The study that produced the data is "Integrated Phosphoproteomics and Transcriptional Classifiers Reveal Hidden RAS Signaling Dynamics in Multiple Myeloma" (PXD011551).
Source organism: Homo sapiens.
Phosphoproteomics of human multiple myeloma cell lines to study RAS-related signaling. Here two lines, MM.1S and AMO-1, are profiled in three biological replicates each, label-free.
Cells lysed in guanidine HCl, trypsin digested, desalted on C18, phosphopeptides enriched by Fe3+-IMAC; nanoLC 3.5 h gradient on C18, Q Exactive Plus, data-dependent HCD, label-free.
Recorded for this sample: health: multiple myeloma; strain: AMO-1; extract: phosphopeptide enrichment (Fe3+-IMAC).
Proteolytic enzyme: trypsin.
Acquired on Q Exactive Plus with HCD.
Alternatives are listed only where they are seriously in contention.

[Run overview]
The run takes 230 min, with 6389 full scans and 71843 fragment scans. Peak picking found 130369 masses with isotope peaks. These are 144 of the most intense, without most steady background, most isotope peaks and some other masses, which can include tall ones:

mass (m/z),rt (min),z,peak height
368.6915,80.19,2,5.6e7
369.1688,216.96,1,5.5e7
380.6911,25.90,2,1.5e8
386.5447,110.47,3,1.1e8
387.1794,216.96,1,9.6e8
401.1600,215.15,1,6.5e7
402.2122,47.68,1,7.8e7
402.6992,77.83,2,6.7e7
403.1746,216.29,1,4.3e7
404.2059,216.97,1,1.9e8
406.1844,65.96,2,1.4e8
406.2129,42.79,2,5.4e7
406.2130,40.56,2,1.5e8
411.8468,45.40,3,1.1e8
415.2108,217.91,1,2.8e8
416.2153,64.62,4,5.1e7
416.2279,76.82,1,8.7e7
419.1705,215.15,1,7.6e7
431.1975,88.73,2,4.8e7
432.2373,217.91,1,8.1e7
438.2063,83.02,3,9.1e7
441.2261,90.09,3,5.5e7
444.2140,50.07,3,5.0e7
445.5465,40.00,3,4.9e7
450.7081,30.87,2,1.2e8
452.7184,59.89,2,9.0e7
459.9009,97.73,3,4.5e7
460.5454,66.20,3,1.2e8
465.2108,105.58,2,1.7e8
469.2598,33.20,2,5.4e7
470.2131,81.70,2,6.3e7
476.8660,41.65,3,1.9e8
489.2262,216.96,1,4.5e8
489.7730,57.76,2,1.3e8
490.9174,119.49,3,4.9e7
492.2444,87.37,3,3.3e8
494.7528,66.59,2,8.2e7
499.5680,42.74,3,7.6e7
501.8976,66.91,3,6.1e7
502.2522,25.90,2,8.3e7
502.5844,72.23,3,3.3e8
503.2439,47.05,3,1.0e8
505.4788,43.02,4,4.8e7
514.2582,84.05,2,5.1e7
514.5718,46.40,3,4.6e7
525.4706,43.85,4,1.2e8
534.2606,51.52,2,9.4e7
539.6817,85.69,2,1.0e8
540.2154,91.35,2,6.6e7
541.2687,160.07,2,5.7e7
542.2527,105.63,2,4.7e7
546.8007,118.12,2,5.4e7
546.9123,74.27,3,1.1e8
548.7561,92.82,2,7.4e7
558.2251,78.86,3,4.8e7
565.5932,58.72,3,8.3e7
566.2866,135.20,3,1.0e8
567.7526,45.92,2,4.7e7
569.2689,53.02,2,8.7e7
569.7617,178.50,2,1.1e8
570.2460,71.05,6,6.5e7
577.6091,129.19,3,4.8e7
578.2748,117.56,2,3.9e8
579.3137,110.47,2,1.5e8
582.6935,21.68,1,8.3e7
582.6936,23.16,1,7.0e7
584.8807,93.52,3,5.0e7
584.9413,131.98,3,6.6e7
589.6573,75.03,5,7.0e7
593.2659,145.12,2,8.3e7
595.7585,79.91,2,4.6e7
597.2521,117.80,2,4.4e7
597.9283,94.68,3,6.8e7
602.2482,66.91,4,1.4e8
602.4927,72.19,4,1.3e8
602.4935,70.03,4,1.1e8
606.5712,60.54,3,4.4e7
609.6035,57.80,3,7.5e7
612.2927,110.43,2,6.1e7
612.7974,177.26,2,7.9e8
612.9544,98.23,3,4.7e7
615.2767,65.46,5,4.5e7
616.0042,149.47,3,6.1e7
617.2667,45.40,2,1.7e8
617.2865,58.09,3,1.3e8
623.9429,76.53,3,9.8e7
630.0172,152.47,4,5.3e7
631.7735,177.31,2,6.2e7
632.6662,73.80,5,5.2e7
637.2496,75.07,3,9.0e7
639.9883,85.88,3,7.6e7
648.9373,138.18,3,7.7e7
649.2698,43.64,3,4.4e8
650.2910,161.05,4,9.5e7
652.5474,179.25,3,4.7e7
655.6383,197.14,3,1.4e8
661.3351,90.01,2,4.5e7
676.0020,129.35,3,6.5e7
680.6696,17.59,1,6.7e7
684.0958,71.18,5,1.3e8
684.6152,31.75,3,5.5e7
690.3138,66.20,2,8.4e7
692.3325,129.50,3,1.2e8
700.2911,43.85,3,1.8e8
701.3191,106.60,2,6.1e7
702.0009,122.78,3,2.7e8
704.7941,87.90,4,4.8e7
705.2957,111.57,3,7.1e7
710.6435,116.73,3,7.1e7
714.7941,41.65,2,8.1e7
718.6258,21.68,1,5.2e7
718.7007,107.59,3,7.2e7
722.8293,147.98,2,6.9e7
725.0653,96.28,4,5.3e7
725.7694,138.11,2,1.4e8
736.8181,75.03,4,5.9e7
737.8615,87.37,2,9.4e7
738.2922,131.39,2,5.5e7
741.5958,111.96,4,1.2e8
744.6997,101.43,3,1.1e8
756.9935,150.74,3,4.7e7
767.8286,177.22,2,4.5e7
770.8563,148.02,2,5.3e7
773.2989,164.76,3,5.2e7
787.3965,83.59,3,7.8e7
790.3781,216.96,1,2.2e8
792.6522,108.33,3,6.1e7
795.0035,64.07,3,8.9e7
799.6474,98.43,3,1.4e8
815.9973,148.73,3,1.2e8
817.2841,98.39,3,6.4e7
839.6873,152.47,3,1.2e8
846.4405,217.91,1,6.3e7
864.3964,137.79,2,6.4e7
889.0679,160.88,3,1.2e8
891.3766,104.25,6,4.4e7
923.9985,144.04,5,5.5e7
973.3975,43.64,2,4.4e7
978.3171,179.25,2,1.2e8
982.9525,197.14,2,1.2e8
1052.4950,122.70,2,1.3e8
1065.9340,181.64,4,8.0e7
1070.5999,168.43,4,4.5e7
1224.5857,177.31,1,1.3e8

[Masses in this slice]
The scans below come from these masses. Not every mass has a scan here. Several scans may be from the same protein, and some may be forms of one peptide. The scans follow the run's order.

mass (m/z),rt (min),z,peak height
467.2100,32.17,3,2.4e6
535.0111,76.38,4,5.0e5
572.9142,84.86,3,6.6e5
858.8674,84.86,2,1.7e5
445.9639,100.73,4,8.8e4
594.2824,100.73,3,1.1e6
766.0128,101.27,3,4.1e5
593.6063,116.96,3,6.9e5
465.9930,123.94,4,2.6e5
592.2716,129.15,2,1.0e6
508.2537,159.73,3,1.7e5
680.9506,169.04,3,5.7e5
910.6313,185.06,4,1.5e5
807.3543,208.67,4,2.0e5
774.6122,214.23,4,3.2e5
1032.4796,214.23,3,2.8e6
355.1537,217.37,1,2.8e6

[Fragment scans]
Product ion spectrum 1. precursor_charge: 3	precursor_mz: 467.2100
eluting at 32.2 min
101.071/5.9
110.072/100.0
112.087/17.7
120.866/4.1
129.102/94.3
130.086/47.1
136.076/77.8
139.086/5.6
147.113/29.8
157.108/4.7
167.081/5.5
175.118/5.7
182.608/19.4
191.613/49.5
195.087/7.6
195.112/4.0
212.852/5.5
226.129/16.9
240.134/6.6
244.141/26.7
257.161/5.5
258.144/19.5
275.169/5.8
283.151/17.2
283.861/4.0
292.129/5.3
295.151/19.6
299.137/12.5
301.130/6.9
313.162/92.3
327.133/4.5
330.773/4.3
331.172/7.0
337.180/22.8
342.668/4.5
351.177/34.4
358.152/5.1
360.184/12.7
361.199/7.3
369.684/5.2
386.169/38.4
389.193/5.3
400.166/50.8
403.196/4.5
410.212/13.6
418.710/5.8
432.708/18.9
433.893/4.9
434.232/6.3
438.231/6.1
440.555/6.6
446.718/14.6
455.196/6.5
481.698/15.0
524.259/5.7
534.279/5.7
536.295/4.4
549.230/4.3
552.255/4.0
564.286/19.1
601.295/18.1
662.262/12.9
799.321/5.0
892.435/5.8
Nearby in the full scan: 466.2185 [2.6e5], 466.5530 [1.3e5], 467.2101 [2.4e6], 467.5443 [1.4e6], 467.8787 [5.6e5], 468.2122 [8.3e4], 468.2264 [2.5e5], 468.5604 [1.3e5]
First choice: RSS[Phospho]PPGHYYQK, probability 0.95
Source protein: OCIA domain-containing protein 1 (OCIAD1, Q9NX40)
Assignments: {"Imm-Q": 101.07, "Imm-H": 110.07, "Imm-R-NH3": 112.09, "y1-H2O": 129.10, "y1-NH3": 130.09, "Imm-Y": 136.08, "y1": 147.11, "GH internal": 195.09, "PP internal": 195.11, "b2-H2O": 226.13, "b2": 244.14, "y2-H2O": 257.16, "y2-NH3": 258.14, "y2": 275.17, "YQ internal": 292.13, "YY-CO internal": 299.14, "HY internal": 301.13, "b3-H3PO4": 313.16, "YY internal": 327.13, "b7-H3PO4^2": 351.18, "GHY internal": 358.15, "y5^2": 369.68, "PPGH internal": 389.19, "b7^2": 400.17, "b4-H3PO4": 410.21, "b8-H3PO4^2": 432.71, "y3": 438.23, "y7^2": 446.72, "b8^2": 481.70, "PPGHY internal": 552.26, "b6-H3PO4": 564.29, "y4": 601.30, "b6": 662.26, "b7": 799.32, "y7": 892.44}

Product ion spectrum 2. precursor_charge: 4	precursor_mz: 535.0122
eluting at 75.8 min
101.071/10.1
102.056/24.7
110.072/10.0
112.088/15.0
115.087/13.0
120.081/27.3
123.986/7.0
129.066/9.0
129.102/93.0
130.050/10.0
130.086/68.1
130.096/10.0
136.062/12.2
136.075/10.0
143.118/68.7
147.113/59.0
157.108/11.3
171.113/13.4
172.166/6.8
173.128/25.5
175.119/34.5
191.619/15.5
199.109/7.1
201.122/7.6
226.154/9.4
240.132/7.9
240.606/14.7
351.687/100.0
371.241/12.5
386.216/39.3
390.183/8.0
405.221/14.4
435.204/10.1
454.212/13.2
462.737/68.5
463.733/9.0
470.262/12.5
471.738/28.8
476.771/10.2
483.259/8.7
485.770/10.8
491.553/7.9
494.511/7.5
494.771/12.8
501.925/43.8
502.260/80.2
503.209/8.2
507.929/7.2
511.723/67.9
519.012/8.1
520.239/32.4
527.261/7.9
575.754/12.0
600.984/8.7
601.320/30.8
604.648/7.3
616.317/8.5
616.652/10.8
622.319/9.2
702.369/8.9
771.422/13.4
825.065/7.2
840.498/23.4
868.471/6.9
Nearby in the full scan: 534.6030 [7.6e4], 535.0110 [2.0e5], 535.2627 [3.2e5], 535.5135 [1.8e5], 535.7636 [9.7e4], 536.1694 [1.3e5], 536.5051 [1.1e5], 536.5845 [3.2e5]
First choice: RRS[Phospho]LGEQDQM[Oxidation]TLRPPEK, probability 0.99
Source protein: Nestin (NES, P48681)
Assignments: {"Imm-Q": 101.07, "Imm-E": 102.06, "Imm-R-NH3": 112.09, "y1-H2O": 129.10, "y1-NH3": 130.09, "y1": 147.11, "b2^2": 157.11, "b3-H3PO4^2": 191.62, "b3^2": 240.61, "TLR internal": 371.24, "b6^2": 390.18, "b7-H3PO4^2": 405.22, "b7^2": 454.21, "b8-H3PO4^2": 462.74, "y4": 470.26, "b8-NH3^2": 503.21, "b8^2": 511.72, "p-CH4SO^4": 519.01, "b9^2": 575.75, "y7": 840.50}

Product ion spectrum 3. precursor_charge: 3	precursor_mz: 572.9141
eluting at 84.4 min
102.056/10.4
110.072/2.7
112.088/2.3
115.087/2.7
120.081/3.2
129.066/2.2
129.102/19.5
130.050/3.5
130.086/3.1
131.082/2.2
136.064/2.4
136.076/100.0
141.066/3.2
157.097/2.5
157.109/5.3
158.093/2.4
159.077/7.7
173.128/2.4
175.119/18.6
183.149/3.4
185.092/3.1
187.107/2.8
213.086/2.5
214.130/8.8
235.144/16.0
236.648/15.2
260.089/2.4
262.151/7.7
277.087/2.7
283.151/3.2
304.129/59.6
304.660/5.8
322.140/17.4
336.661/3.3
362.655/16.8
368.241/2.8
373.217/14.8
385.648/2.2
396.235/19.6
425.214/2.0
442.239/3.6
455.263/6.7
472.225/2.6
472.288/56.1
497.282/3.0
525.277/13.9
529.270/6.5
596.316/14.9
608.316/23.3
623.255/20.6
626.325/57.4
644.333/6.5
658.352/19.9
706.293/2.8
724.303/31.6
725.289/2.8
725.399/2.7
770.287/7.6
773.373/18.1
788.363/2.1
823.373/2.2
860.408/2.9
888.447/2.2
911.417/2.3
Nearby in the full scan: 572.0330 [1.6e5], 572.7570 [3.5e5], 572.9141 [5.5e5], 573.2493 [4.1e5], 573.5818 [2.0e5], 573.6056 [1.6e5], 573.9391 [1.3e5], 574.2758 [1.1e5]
First choice: RGS[Phospho]LEM[Oxidation]SSDGEPLSR, probability 0.99
Source protein: Zinc finger protein AEBP2 (AEBP2, Q6ZN18)
Assignments: {"Imm-E": 102.06, "Imm-R-NH3": 112.09, "y1-H2O": 157.11, "y1-NH3": 158.09, "y1": 175.12, "b2": 214.13, "y4^2": 236.65, "SDG internal": 260.09, "y2": 262.15, "b3-H3PO4": 283.15, "b6-H3PO4^2": 336.66, "b6^2": 385.65, "b4-H3PO4": 396.24, "y4-NH3": 455.26, "y4": 472.29, "b5-H3PO4": 525.28, "b5": 623.26, "y6": 658.35, "b6-CH4SO": 706.29, "b6": 770.29, "y7": 773.37, "y8": 860.41}

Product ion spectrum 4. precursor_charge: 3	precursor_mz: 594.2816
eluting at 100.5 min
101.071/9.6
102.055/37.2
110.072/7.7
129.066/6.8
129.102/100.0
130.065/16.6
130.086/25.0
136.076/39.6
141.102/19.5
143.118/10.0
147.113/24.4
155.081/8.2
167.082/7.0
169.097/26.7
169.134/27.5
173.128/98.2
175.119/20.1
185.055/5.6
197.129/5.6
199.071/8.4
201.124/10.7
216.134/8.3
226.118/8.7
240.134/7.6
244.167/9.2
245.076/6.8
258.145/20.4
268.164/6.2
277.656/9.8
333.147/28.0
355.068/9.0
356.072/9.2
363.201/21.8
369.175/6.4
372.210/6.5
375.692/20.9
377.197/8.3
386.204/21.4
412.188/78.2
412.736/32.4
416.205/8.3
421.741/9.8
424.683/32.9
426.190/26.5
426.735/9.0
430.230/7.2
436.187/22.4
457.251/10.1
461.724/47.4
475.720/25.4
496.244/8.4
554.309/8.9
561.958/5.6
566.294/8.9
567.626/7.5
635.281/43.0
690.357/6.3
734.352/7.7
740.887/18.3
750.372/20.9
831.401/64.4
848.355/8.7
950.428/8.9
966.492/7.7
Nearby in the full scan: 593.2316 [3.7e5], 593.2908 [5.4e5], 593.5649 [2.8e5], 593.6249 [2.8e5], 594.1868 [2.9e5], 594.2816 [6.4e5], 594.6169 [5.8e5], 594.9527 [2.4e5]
First choice: RRT[Phospho]NGWVPVGAAC[Carbamidomethyl]EK, probability 0.99
Source protein: Bromo adjacent homology domain-containing 1 protein (BAHD1, Q8TBE0)
Assignments: {"Imm-E": 102.06, "y1-H2O": 129.10, "y1-NH3": 130.09, "y1": 147.11, "y2-H2O": 258.15, "b5^2": 333.15, "b6-H3PO4^2": 377.20, "y8^2": 416.21, "b6^2": 426.19, "b7-H3PO4^2": 426.74, "y3": 436.19, "b7^2": 475.72, "y6": 635.28, "y7": 734.35, "y8": 831.40, "b7": 950.43}

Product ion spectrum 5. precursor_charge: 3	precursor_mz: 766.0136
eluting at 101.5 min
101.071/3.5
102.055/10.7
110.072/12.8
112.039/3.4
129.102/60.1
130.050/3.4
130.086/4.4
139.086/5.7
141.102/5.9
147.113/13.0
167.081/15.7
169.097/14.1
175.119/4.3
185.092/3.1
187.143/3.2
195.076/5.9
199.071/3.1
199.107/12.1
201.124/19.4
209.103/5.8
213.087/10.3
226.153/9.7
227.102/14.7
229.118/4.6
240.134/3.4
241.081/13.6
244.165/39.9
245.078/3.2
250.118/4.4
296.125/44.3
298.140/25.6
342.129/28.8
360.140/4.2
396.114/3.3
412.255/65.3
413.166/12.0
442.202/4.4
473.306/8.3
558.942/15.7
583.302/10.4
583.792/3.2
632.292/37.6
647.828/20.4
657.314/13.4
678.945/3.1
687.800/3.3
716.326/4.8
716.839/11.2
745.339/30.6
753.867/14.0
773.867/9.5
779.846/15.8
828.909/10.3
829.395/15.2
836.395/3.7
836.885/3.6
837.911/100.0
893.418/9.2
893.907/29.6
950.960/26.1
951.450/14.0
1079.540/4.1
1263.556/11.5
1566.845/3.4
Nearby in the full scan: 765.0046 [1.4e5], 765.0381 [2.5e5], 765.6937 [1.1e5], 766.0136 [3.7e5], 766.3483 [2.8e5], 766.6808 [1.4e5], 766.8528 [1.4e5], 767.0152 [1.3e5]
First choice: DLS[Phospho]PEPAPDEGPRRDGDPAPK, probability 0.99
Source protein: Bromo adjacent homology domain-containing 1 protein (BAHD1, Q8TBE0)
Assignments: {"Imm-E": 102.06, "y1-H2O": 129.10, "y1-NH3": 130.09, "PA-CO internal": 141.10, "y1": 147.11, "PA internal": 169.10, "PD-CO internal": 185.09, "PE-CO internal": 199.11, "a2": 201.12, "PD internal": 213.09, "y2-H2O": 226.15, "PE internal": 227.10, "b2": 229.12, "y2": 244.17, "DE internal": 245.08, "b3-H3PO4": 298.14, "PDE internal": 342.13, "b3": 396.11, "y4": 412.26, "APDE internal": 413.17, "y11^2": 583.30, "y12^2": 647.83, "y14^2": 753.87, "y16-H2O^2": 828.91, "y16-NH3^2": 829.40, "b16-H3PO4^2": 836.40, "y16^2": 837.91, "b17-H3PO4^2": 893.91, "y18^2": 950.96}

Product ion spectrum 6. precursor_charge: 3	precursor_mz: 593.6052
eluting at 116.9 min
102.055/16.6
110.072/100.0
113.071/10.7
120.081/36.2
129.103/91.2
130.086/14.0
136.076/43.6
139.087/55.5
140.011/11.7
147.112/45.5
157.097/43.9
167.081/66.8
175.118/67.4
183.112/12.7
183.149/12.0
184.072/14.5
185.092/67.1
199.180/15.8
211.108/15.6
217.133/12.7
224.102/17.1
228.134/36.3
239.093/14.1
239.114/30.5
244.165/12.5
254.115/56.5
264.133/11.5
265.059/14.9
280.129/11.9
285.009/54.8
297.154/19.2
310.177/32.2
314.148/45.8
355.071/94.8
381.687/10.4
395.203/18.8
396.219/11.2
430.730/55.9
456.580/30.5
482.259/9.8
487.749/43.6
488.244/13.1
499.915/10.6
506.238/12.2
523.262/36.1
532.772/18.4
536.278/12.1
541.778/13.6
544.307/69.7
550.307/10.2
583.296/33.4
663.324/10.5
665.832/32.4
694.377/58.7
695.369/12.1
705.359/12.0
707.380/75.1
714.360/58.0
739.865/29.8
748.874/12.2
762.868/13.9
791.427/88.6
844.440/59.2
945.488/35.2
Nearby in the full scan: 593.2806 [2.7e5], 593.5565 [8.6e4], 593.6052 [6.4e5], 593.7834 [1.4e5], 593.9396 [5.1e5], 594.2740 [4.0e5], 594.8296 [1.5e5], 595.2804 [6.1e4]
First choice: SPS[Phospho]PFTHTHLAQGYR, probability 0.95
Source protein: Breast cancer type 1 susceptibility protein (BRCA1, P38398)
Assignments: {"Imm-H": 110.07, "Imm-F": 120.08, "Imm-Y": 136.08, "a2": 157.10, "b2-H2O": 167.08, "y1": 175.12, "b2": 185.09, "TH internal": 239.11, "b3-H3PO4": 254.12, "PS[Phospho] internal": 265.06, "y3": 395.20, "y4-NH3": 506.24, "y4": 523.26, "y9-H2O^2": 532.77, "y9^2": 541.78, "y10-H2O^2": 583.30, "y11^2": 665.83, "y12-H2O^2": 705.36, "y6": 707.38, "y12^2": 714.36, "y13-H3PO4^2": 748.87, "y7": 844.44, "y8": 945.49}

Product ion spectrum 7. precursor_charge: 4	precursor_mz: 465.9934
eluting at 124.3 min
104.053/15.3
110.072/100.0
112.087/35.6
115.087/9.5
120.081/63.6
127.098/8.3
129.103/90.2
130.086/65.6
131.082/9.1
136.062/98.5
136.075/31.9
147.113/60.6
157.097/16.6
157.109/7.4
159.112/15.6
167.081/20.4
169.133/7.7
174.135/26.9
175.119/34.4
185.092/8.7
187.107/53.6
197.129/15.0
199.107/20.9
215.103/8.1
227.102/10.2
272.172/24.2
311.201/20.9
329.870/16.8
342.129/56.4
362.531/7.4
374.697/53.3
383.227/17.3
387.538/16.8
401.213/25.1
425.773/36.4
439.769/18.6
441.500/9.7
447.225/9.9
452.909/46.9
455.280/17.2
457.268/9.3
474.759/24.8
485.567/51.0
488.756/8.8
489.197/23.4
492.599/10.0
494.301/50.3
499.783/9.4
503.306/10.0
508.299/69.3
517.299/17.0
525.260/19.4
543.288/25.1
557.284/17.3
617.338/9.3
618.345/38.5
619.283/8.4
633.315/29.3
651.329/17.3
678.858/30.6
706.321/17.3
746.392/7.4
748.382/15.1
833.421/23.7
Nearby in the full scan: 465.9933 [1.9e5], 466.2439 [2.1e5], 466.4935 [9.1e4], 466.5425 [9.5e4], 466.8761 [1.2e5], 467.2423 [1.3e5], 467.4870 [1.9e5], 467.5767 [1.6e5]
First choice: KRRPT[Phospho]SGLHPEDFIK, probability 0.70; alternatively KRRPTS[Phospho]GLHPEDFIK, probability 0.30
The fragments leave the site open.
Source protein: Breast cancer type 1 susceptibility protein (BRCA1, P38398)
Assignments, taking the likeliest candidate: {"Imm-H": 110.07, "Imm-R-NH3": 112.09, "Imm-F": 120.08, "y1-H2O": 129.10, "y1-NH3": 130.09, "y1": 147.11, "b5-H3PO4^2": 311.20, "PED internal": 342.13, "y6^2": 374.70, "b7-H3PO4^2": 383.23, "b8-H3PO4^2": 439.77, "p-H3PO4^4": 441.50, "b11^3": 447.23, "b12^3": 485.57, "b8^2": 488.76, "PEDF internal": 489.20, "b9-H3PO4^2": 508.30, "b9^2": 557.28, "y5-H2O": 633.32, "y5": 651.33, "b12-H3PO4^2": 678.86, "y6": 748.38}

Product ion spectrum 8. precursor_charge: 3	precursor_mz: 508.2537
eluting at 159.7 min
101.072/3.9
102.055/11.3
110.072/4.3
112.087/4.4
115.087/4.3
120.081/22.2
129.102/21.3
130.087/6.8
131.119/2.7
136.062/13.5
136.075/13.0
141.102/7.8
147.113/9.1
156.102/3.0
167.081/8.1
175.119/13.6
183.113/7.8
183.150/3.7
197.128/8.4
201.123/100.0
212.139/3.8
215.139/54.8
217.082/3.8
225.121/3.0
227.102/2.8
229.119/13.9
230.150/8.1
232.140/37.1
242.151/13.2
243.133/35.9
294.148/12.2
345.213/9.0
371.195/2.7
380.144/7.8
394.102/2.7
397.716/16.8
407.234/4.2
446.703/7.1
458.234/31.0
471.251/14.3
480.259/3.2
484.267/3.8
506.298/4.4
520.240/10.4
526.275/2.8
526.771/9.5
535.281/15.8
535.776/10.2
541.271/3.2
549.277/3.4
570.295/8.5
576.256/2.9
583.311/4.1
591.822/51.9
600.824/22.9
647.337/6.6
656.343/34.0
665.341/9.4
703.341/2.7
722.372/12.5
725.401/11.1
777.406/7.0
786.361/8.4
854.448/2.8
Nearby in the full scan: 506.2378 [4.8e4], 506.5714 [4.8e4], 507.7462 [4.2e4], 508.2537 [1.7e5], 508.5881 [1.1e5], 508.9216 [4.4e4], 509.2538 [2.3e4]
First choice: LELQFPRT[Phospho]PEGR, probability 0.99
Source protein: Nestin (NES, P48681)
Assignments: {"Imm-Q": 101.07, "Imm-E": 102.06, "Imm-R-NH3": 112.09, "Imm-F": 120.08, "y1": 175.12, "a2": 215.14, "b2-H2O": 225.12, "PE internal": 227.10, "y2": 232.14, "LQ internal": 242.15, "b2": 243.13, "ELQ internal": 371.20, "y7-H3PO4^2": 397.72, "y7^2": 446.70, "y4": 458.23, "y8-H3PO4^2": 471.25, "b8-H3PO4^2": 484.27, "y8^2": 520.24, "y9-H3PO4^2": 535.28, "y5-H3PO4": 541.27, "y10-H3PO4^2": 591.82, "y11-H3PO4^2": 656.34}

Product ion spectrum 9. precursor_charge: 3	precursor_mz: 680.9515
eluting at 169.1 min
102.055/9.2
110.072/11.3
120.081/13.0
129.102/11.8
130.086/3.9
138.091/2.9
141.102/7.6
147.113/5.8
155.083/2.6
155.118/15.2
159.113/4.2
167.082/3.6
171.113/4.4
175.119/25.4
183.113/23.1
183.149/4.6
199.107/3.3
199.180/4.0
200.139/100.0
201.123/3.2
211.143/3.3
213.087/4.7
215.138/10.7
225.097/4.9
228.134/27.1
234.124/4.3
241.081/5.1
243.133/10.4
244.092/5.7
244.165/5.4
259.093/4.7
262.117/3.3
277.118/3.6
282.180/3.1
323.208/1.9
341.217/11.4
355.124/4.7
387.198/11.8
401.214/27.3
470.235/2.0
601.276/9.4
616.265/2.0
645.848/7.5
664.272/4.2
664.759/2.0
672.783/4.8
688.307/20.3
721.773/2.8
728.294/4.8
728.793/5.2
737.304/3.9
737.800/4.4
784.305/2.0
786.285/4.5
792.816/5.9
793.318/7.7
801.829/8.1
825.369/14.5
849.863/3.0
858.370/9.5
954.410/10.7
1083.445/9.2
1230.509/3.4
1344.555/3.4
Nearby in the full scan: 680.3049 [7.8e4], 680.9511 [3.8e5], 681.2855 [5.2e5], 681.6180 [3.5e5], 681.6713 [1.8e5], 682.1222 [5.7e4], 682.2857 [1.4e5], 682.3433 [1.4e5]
First choice: NLLEENFEEHSMS[Phospho]PER, probability 0.99
Source protein: Breast cancer type 1 susceptibility protein (BRCA1, P38398)
Assignments: {"Imm-E": 102.06, "Imm-H": 110.07, "Imm-F": 120.08, "y1": 175.12, "a2": 200.14, "LE-CO internal": 215.14, "HS internal": 225.10, "b2": 228.13, "NF-CO internal": 234.12, "EE-H2O internal": 241.08, "LE internal": 243.13, "EN internal": 244.09, "EE internal": 259.09, "NF internal": 262.12, "FE internal": 277.12, "b3-H2O": 323.21, "b3": 341.22, "y3": 401.21, "y4-H3PO4": 470.24, "y5-H3PO4": 601.28, "y10^2": 664.76, "y11-H3PO4^2": 672.78, "y6-H3PO4": 688.31, "y11^2": 721.77, "y12-H3PO4^2": 737.30, "y12-H3PO4^2 13C": 737.80, "y6": 786.29, "y13-H3PO4^2": 801.83, "y7-H3PO4": 825.37, "y14-H3PO4^2": 858.37, "y8-H3PO4": 954.41, "y9-H3PO4": 1083.45, "y11-H3PO4": 1344.56}

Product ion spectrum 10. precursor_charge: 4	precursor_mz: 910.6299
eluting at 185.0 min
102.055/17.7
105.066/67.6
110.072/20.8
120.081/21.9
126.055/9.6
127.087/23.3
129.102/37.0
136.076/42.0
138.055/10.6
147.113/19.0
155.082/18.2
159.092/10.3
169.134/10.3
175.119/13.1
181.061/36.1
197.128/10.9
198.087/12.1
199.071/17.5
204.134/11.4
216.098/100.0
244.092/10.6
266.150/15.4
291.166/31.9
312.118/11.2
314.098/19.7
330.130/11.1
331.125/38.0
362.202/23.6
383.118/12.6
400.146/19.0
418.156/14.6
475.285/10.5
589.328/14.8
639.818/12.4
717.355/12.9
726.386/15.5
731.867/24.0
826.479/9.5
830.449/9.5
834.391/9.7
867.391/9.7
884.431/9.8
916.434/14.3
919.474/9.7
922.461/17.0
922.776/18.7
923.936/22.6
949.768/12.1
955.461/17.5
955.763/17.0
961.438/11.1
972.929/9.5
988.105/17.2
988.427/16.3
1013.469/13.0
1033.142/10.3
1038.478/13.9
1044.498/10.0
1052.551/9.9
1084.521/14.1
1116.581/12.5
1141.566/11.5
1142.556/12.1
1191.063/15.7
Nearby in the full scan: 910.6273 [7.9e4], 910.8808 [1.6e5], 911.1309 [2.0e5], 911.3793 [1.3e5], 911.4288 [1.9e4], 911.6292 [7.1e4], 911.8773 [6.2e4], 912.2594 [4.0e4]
First choice: SQDSYPVS[Phospho]PRPFSS[Phospho]PSMS[Phospho]PSHGMNIHNLASGK, probability 0.50; alternatively SQDSYPVS[Phospho]PRPFSS[Phospho]PS[Phospho]MSPSHGMNIHNLASGK, probability 0.15; alternatively SQDSYPVSPRPFS[Phospho]S[Phospho]PSMS[Phospho]PSHGMNIHNLASGK, probability 0.05; alternatively SQDSYPVS[Phospho]PRPFS[Phospho]SPSMS[Phospho]PSHGMNIHNLASGK, probability 0.05
The fragments leave the site open.
Source protein: Ran-binding protein 9 (RANBP9, Q96S59), if the peptide is right
Assignments, taking the likeliest candidate: {"Imm-H": 110.07, "Imm-F": 120.08, "y1-H2O": 129.10, "Imm-Y": 136.08, "y1": 147.11, "PV-CO internal": 169.13, "PV internal": 197.13, "b2-H2O": 198.09, "b2-NH3": 199.07, "y2": 204.13, "b2": 216.10, "QD internal": 244.09, "y3": 291.17, "b3-NH3": 314.10, "b3": 331.13, "y4": 362.20, "b4-H2O": 400.15, "b4": 418.16, "y5": 475.29, "y6": 589.33, "y12^2": 639.82, "y7": 726.39, "y14^2": 731.87, "y18-H3PO4^2": 923.94, "y18^2": 972.93, "y11": 1141.57}

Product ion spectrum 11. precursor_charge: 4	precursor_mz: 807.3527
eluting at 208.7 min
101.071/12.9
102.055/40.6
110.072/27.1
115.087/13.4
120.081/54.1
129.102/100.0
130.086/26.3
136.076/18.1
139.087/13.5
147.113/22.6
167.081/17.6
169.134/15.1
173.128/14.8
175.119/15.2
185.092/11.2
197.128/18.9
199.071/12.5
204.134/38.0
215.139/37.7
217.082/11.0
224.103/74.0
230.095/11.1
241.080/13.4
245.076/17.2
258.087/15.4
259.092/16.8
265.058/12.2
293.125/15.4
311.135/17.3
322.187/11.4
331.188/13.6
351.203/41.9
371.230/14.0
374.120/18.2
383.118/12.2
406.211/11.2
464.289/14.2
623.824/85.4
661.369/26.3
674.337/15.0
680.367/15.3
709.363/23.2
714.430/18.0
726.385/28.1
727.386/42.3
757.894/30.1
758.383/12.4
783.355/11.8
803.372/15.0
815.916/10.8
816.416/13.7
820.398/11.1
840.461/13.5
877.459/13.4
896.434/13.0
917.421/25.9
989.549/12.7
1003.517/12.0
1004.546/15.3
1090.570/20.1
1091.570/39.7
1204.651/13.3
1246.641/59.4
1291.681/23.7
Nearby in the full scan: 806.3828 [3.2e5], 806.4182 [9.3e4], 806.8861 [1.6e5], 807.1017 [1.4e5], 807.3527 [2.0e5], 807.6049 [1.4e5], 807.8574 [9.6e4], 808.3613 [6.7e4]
First choice: KLESSEENLS[Phospho]S[Phospho]EDEELPC[Carbamidomethyl]FQHLLFGK selected as M+1, probability 0.90
Source protein: Breast cancer type 1 susceptibility protein (BRCA1, P38398)
Assignments: {"Imm-Q": 101.07, "Imm-E": 102.06, "Imm-H": 110.07, "Imm-F": 120.08, "y1-H2O": 129.10, "y1-NH3": 130.09, "y1": 147.11, "y2": 204.13, "y3": 351.20, "b3": 371.23, "EDE internal": 374.12, "y4": 464.29, "y10^2": 623.82, "b6": 674.34, "y11^2": 680.37, "y6": 714.43, "b7": 803.37, "b8": 917.42, "y8": 989.55, "y10": 1246.64}

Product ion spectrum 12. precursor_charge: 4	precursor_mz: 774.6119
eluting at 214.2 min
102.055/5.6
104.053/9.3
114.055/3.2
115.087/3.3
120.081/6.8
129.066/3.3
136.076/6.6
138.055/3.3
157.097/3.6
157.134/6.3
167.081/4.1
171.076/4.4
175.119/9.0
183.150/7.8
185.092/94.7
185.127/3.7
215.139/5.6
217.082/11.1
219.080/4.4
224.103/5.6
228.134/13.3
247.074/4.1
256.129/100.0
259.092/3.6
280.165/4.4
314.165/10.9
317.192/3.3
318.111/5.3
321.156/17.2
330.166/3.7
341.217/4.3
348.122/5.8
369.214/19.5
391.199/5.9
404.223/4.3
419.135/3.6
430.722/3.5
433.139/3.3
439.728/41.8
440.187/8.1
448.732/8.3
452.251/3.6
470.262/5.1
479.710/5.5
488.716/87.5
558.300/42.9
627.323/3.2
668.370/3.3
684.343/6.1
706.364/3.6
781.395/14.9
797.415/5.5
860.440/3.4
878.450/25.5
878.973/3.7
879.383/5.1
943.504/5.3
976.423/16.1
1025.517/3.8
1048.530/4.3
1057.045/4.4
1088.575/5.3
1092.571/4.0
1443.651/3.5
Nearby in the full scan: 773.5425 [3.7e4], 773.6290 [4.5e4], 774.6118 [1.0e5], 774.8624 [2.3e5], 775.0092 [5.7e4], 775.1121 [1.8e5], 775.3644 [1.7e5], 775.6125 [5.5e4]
First choice: [Acetyl]-AAAITDMADLEELSRLS[Phospho]PLPPGS[Phospho]PGSAAR, probability 0.85; alternatively [Acetyl]-AAAITDMADLEELS[Phospho]RLSPLPPGS[Phospho]PGSAAR, probability 0.15
The fragments leave the site open.
Source protein: Zinc finger protein AEBP2 (AEBP2, Q6ZN18)
Assignments, taking the likeliest candidate: {"Imm-E": 102.06, "Imm-M": 104.05, "b1": 114.06, "a2": 157.10, "AI-CO internal": 157.13, "b2-H2O": 167.08, "y1": 175.12, "b2": 185.09, "AI internal": 185.13, "IT internal": 215.14, "TD internal": 217.08, "DM-CO internal": 219.08, "a3": 228.13, "DM internal": 247.07, "b3": 256.13, "EE internal": 259.09, "y7-H3PO4^2": 314.17, "y3": 317.19, "DMA internal": 318.11, "ITD internal": 330.17, "a4": 341.22, "TDM internal": 348.12, "b4": 369.21, "y9-H3PO4^2": 391.20, "y4": 404.22, "PPGS[Phospho] internal": 419.14, "DMAD internal": 433.14, "y10-H3PO4^2": 439.73, "y9^2": 440.19, "b5-H2O": 452.25, "b5": 470.26, "y10-H2O^2": 479.71, "y10^2": 488.72, "y6": 558.30, "y7-H3PO4": 627.32, "y8-H3PO4": 684.34, "y9-H3PO4": 781.40, "y10-H3PO4": 878.45, "y9": 879.38, "y10": 976.42, "y20-H3PO4^2": 1048.53, "y12-H3PO4": 1088.58}

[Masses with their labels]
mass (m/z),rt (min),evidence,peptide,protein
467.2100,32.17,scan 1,RSS[Phospho]PPGHYYQK,OCIAD1
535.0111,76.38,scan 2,RRS[Phospho]LGEQDQM[Oxidation]TLRPPEK,NES
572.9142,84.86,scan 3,RGS[Phospho]LEM[Oxidation]SSDGEPLSR,AEBP2
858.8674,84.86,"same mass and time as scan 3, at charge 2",RGS[Phospho]LEM[Oxidation]SSDGEPLSR,AEBP2
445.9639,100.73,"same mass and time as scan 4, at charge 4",RRT[Phospho]NGWVPVGAAC[Carbamidomethyl]EK,BAHD1
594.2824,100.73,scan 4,RRT[Phospho]NGWVPVGAAC[Carbamidomethyl]EK,BAHD1
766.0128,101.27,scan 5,DLS[Phospho]PEPAPDEGPRRDGDPAPK,BAHD1
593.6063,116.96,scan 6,SPS[Phospho]PFTHTHLAQGYR,BRCA1
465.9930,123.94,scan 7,KRRPT[Phospho]SGLHPEDFIK (site uncertain),BRCA1
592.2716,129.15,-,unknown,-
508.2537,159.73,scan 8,LELQFPRT[Phospho]PEGR,NES
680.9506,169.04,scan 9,NLLEENFEEHSMS[Phospho]PER,BRCA1
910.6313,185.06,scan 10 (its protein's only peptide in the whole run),SQDSYPVS[Phospho]PRPFSS[Phospho]PSMS[Phospho]PSHGMNIHNLASGK (uncertain),"RANBP9, if the peptide is right (rests on one peptide)"
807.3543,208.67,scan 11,KLESSEENLS[Phospho]S[Phospho]EDEELPC[Carbamidomethyl]FQHLLFGK selected as M+1,BRCA1
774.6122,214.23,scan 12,[Acetyl]-AAAITDMADLEELSRLS[Phospho]PLPPGS[Phospho]PGSAAR (site uncertain),AEBP2
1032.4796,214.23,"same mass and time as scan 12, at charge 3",[Acetyl]-AAAITDMADLEELSRLS[Phospho]PLPPGS[Phospho]PGSAAR (site uncertain),AEBP2
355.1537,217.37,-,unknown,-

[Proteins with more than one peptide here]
- Scans 2 and 8: 2 peptides of Nestin (NES, P48681). These scans cover residues 331-342 and 766-782 of its 1621 residues.
- Scans 3 and 12: 2 peptides of Zinc finger protein AEBP2 (AEBP2, Q6ZN18). These scans cover residues 2-30 and 204-218 of its 517 residues.
- Scans 4 and 5: 2 peptides of Bromo adjacent homology domain-containing 1 protein (BAHD1, Q8TBE0). These scans cover residues 182-202 and 586-600 of its 780 residues.
- Scans 6, 7, 9 and 11: 4 peptides of Breast cancer type 1 susceptibility protein (BRCA1, P38398). These scans cover residues 505-519, 997-1012, 1189-1203 and 1208-1233 of its 1863 residues.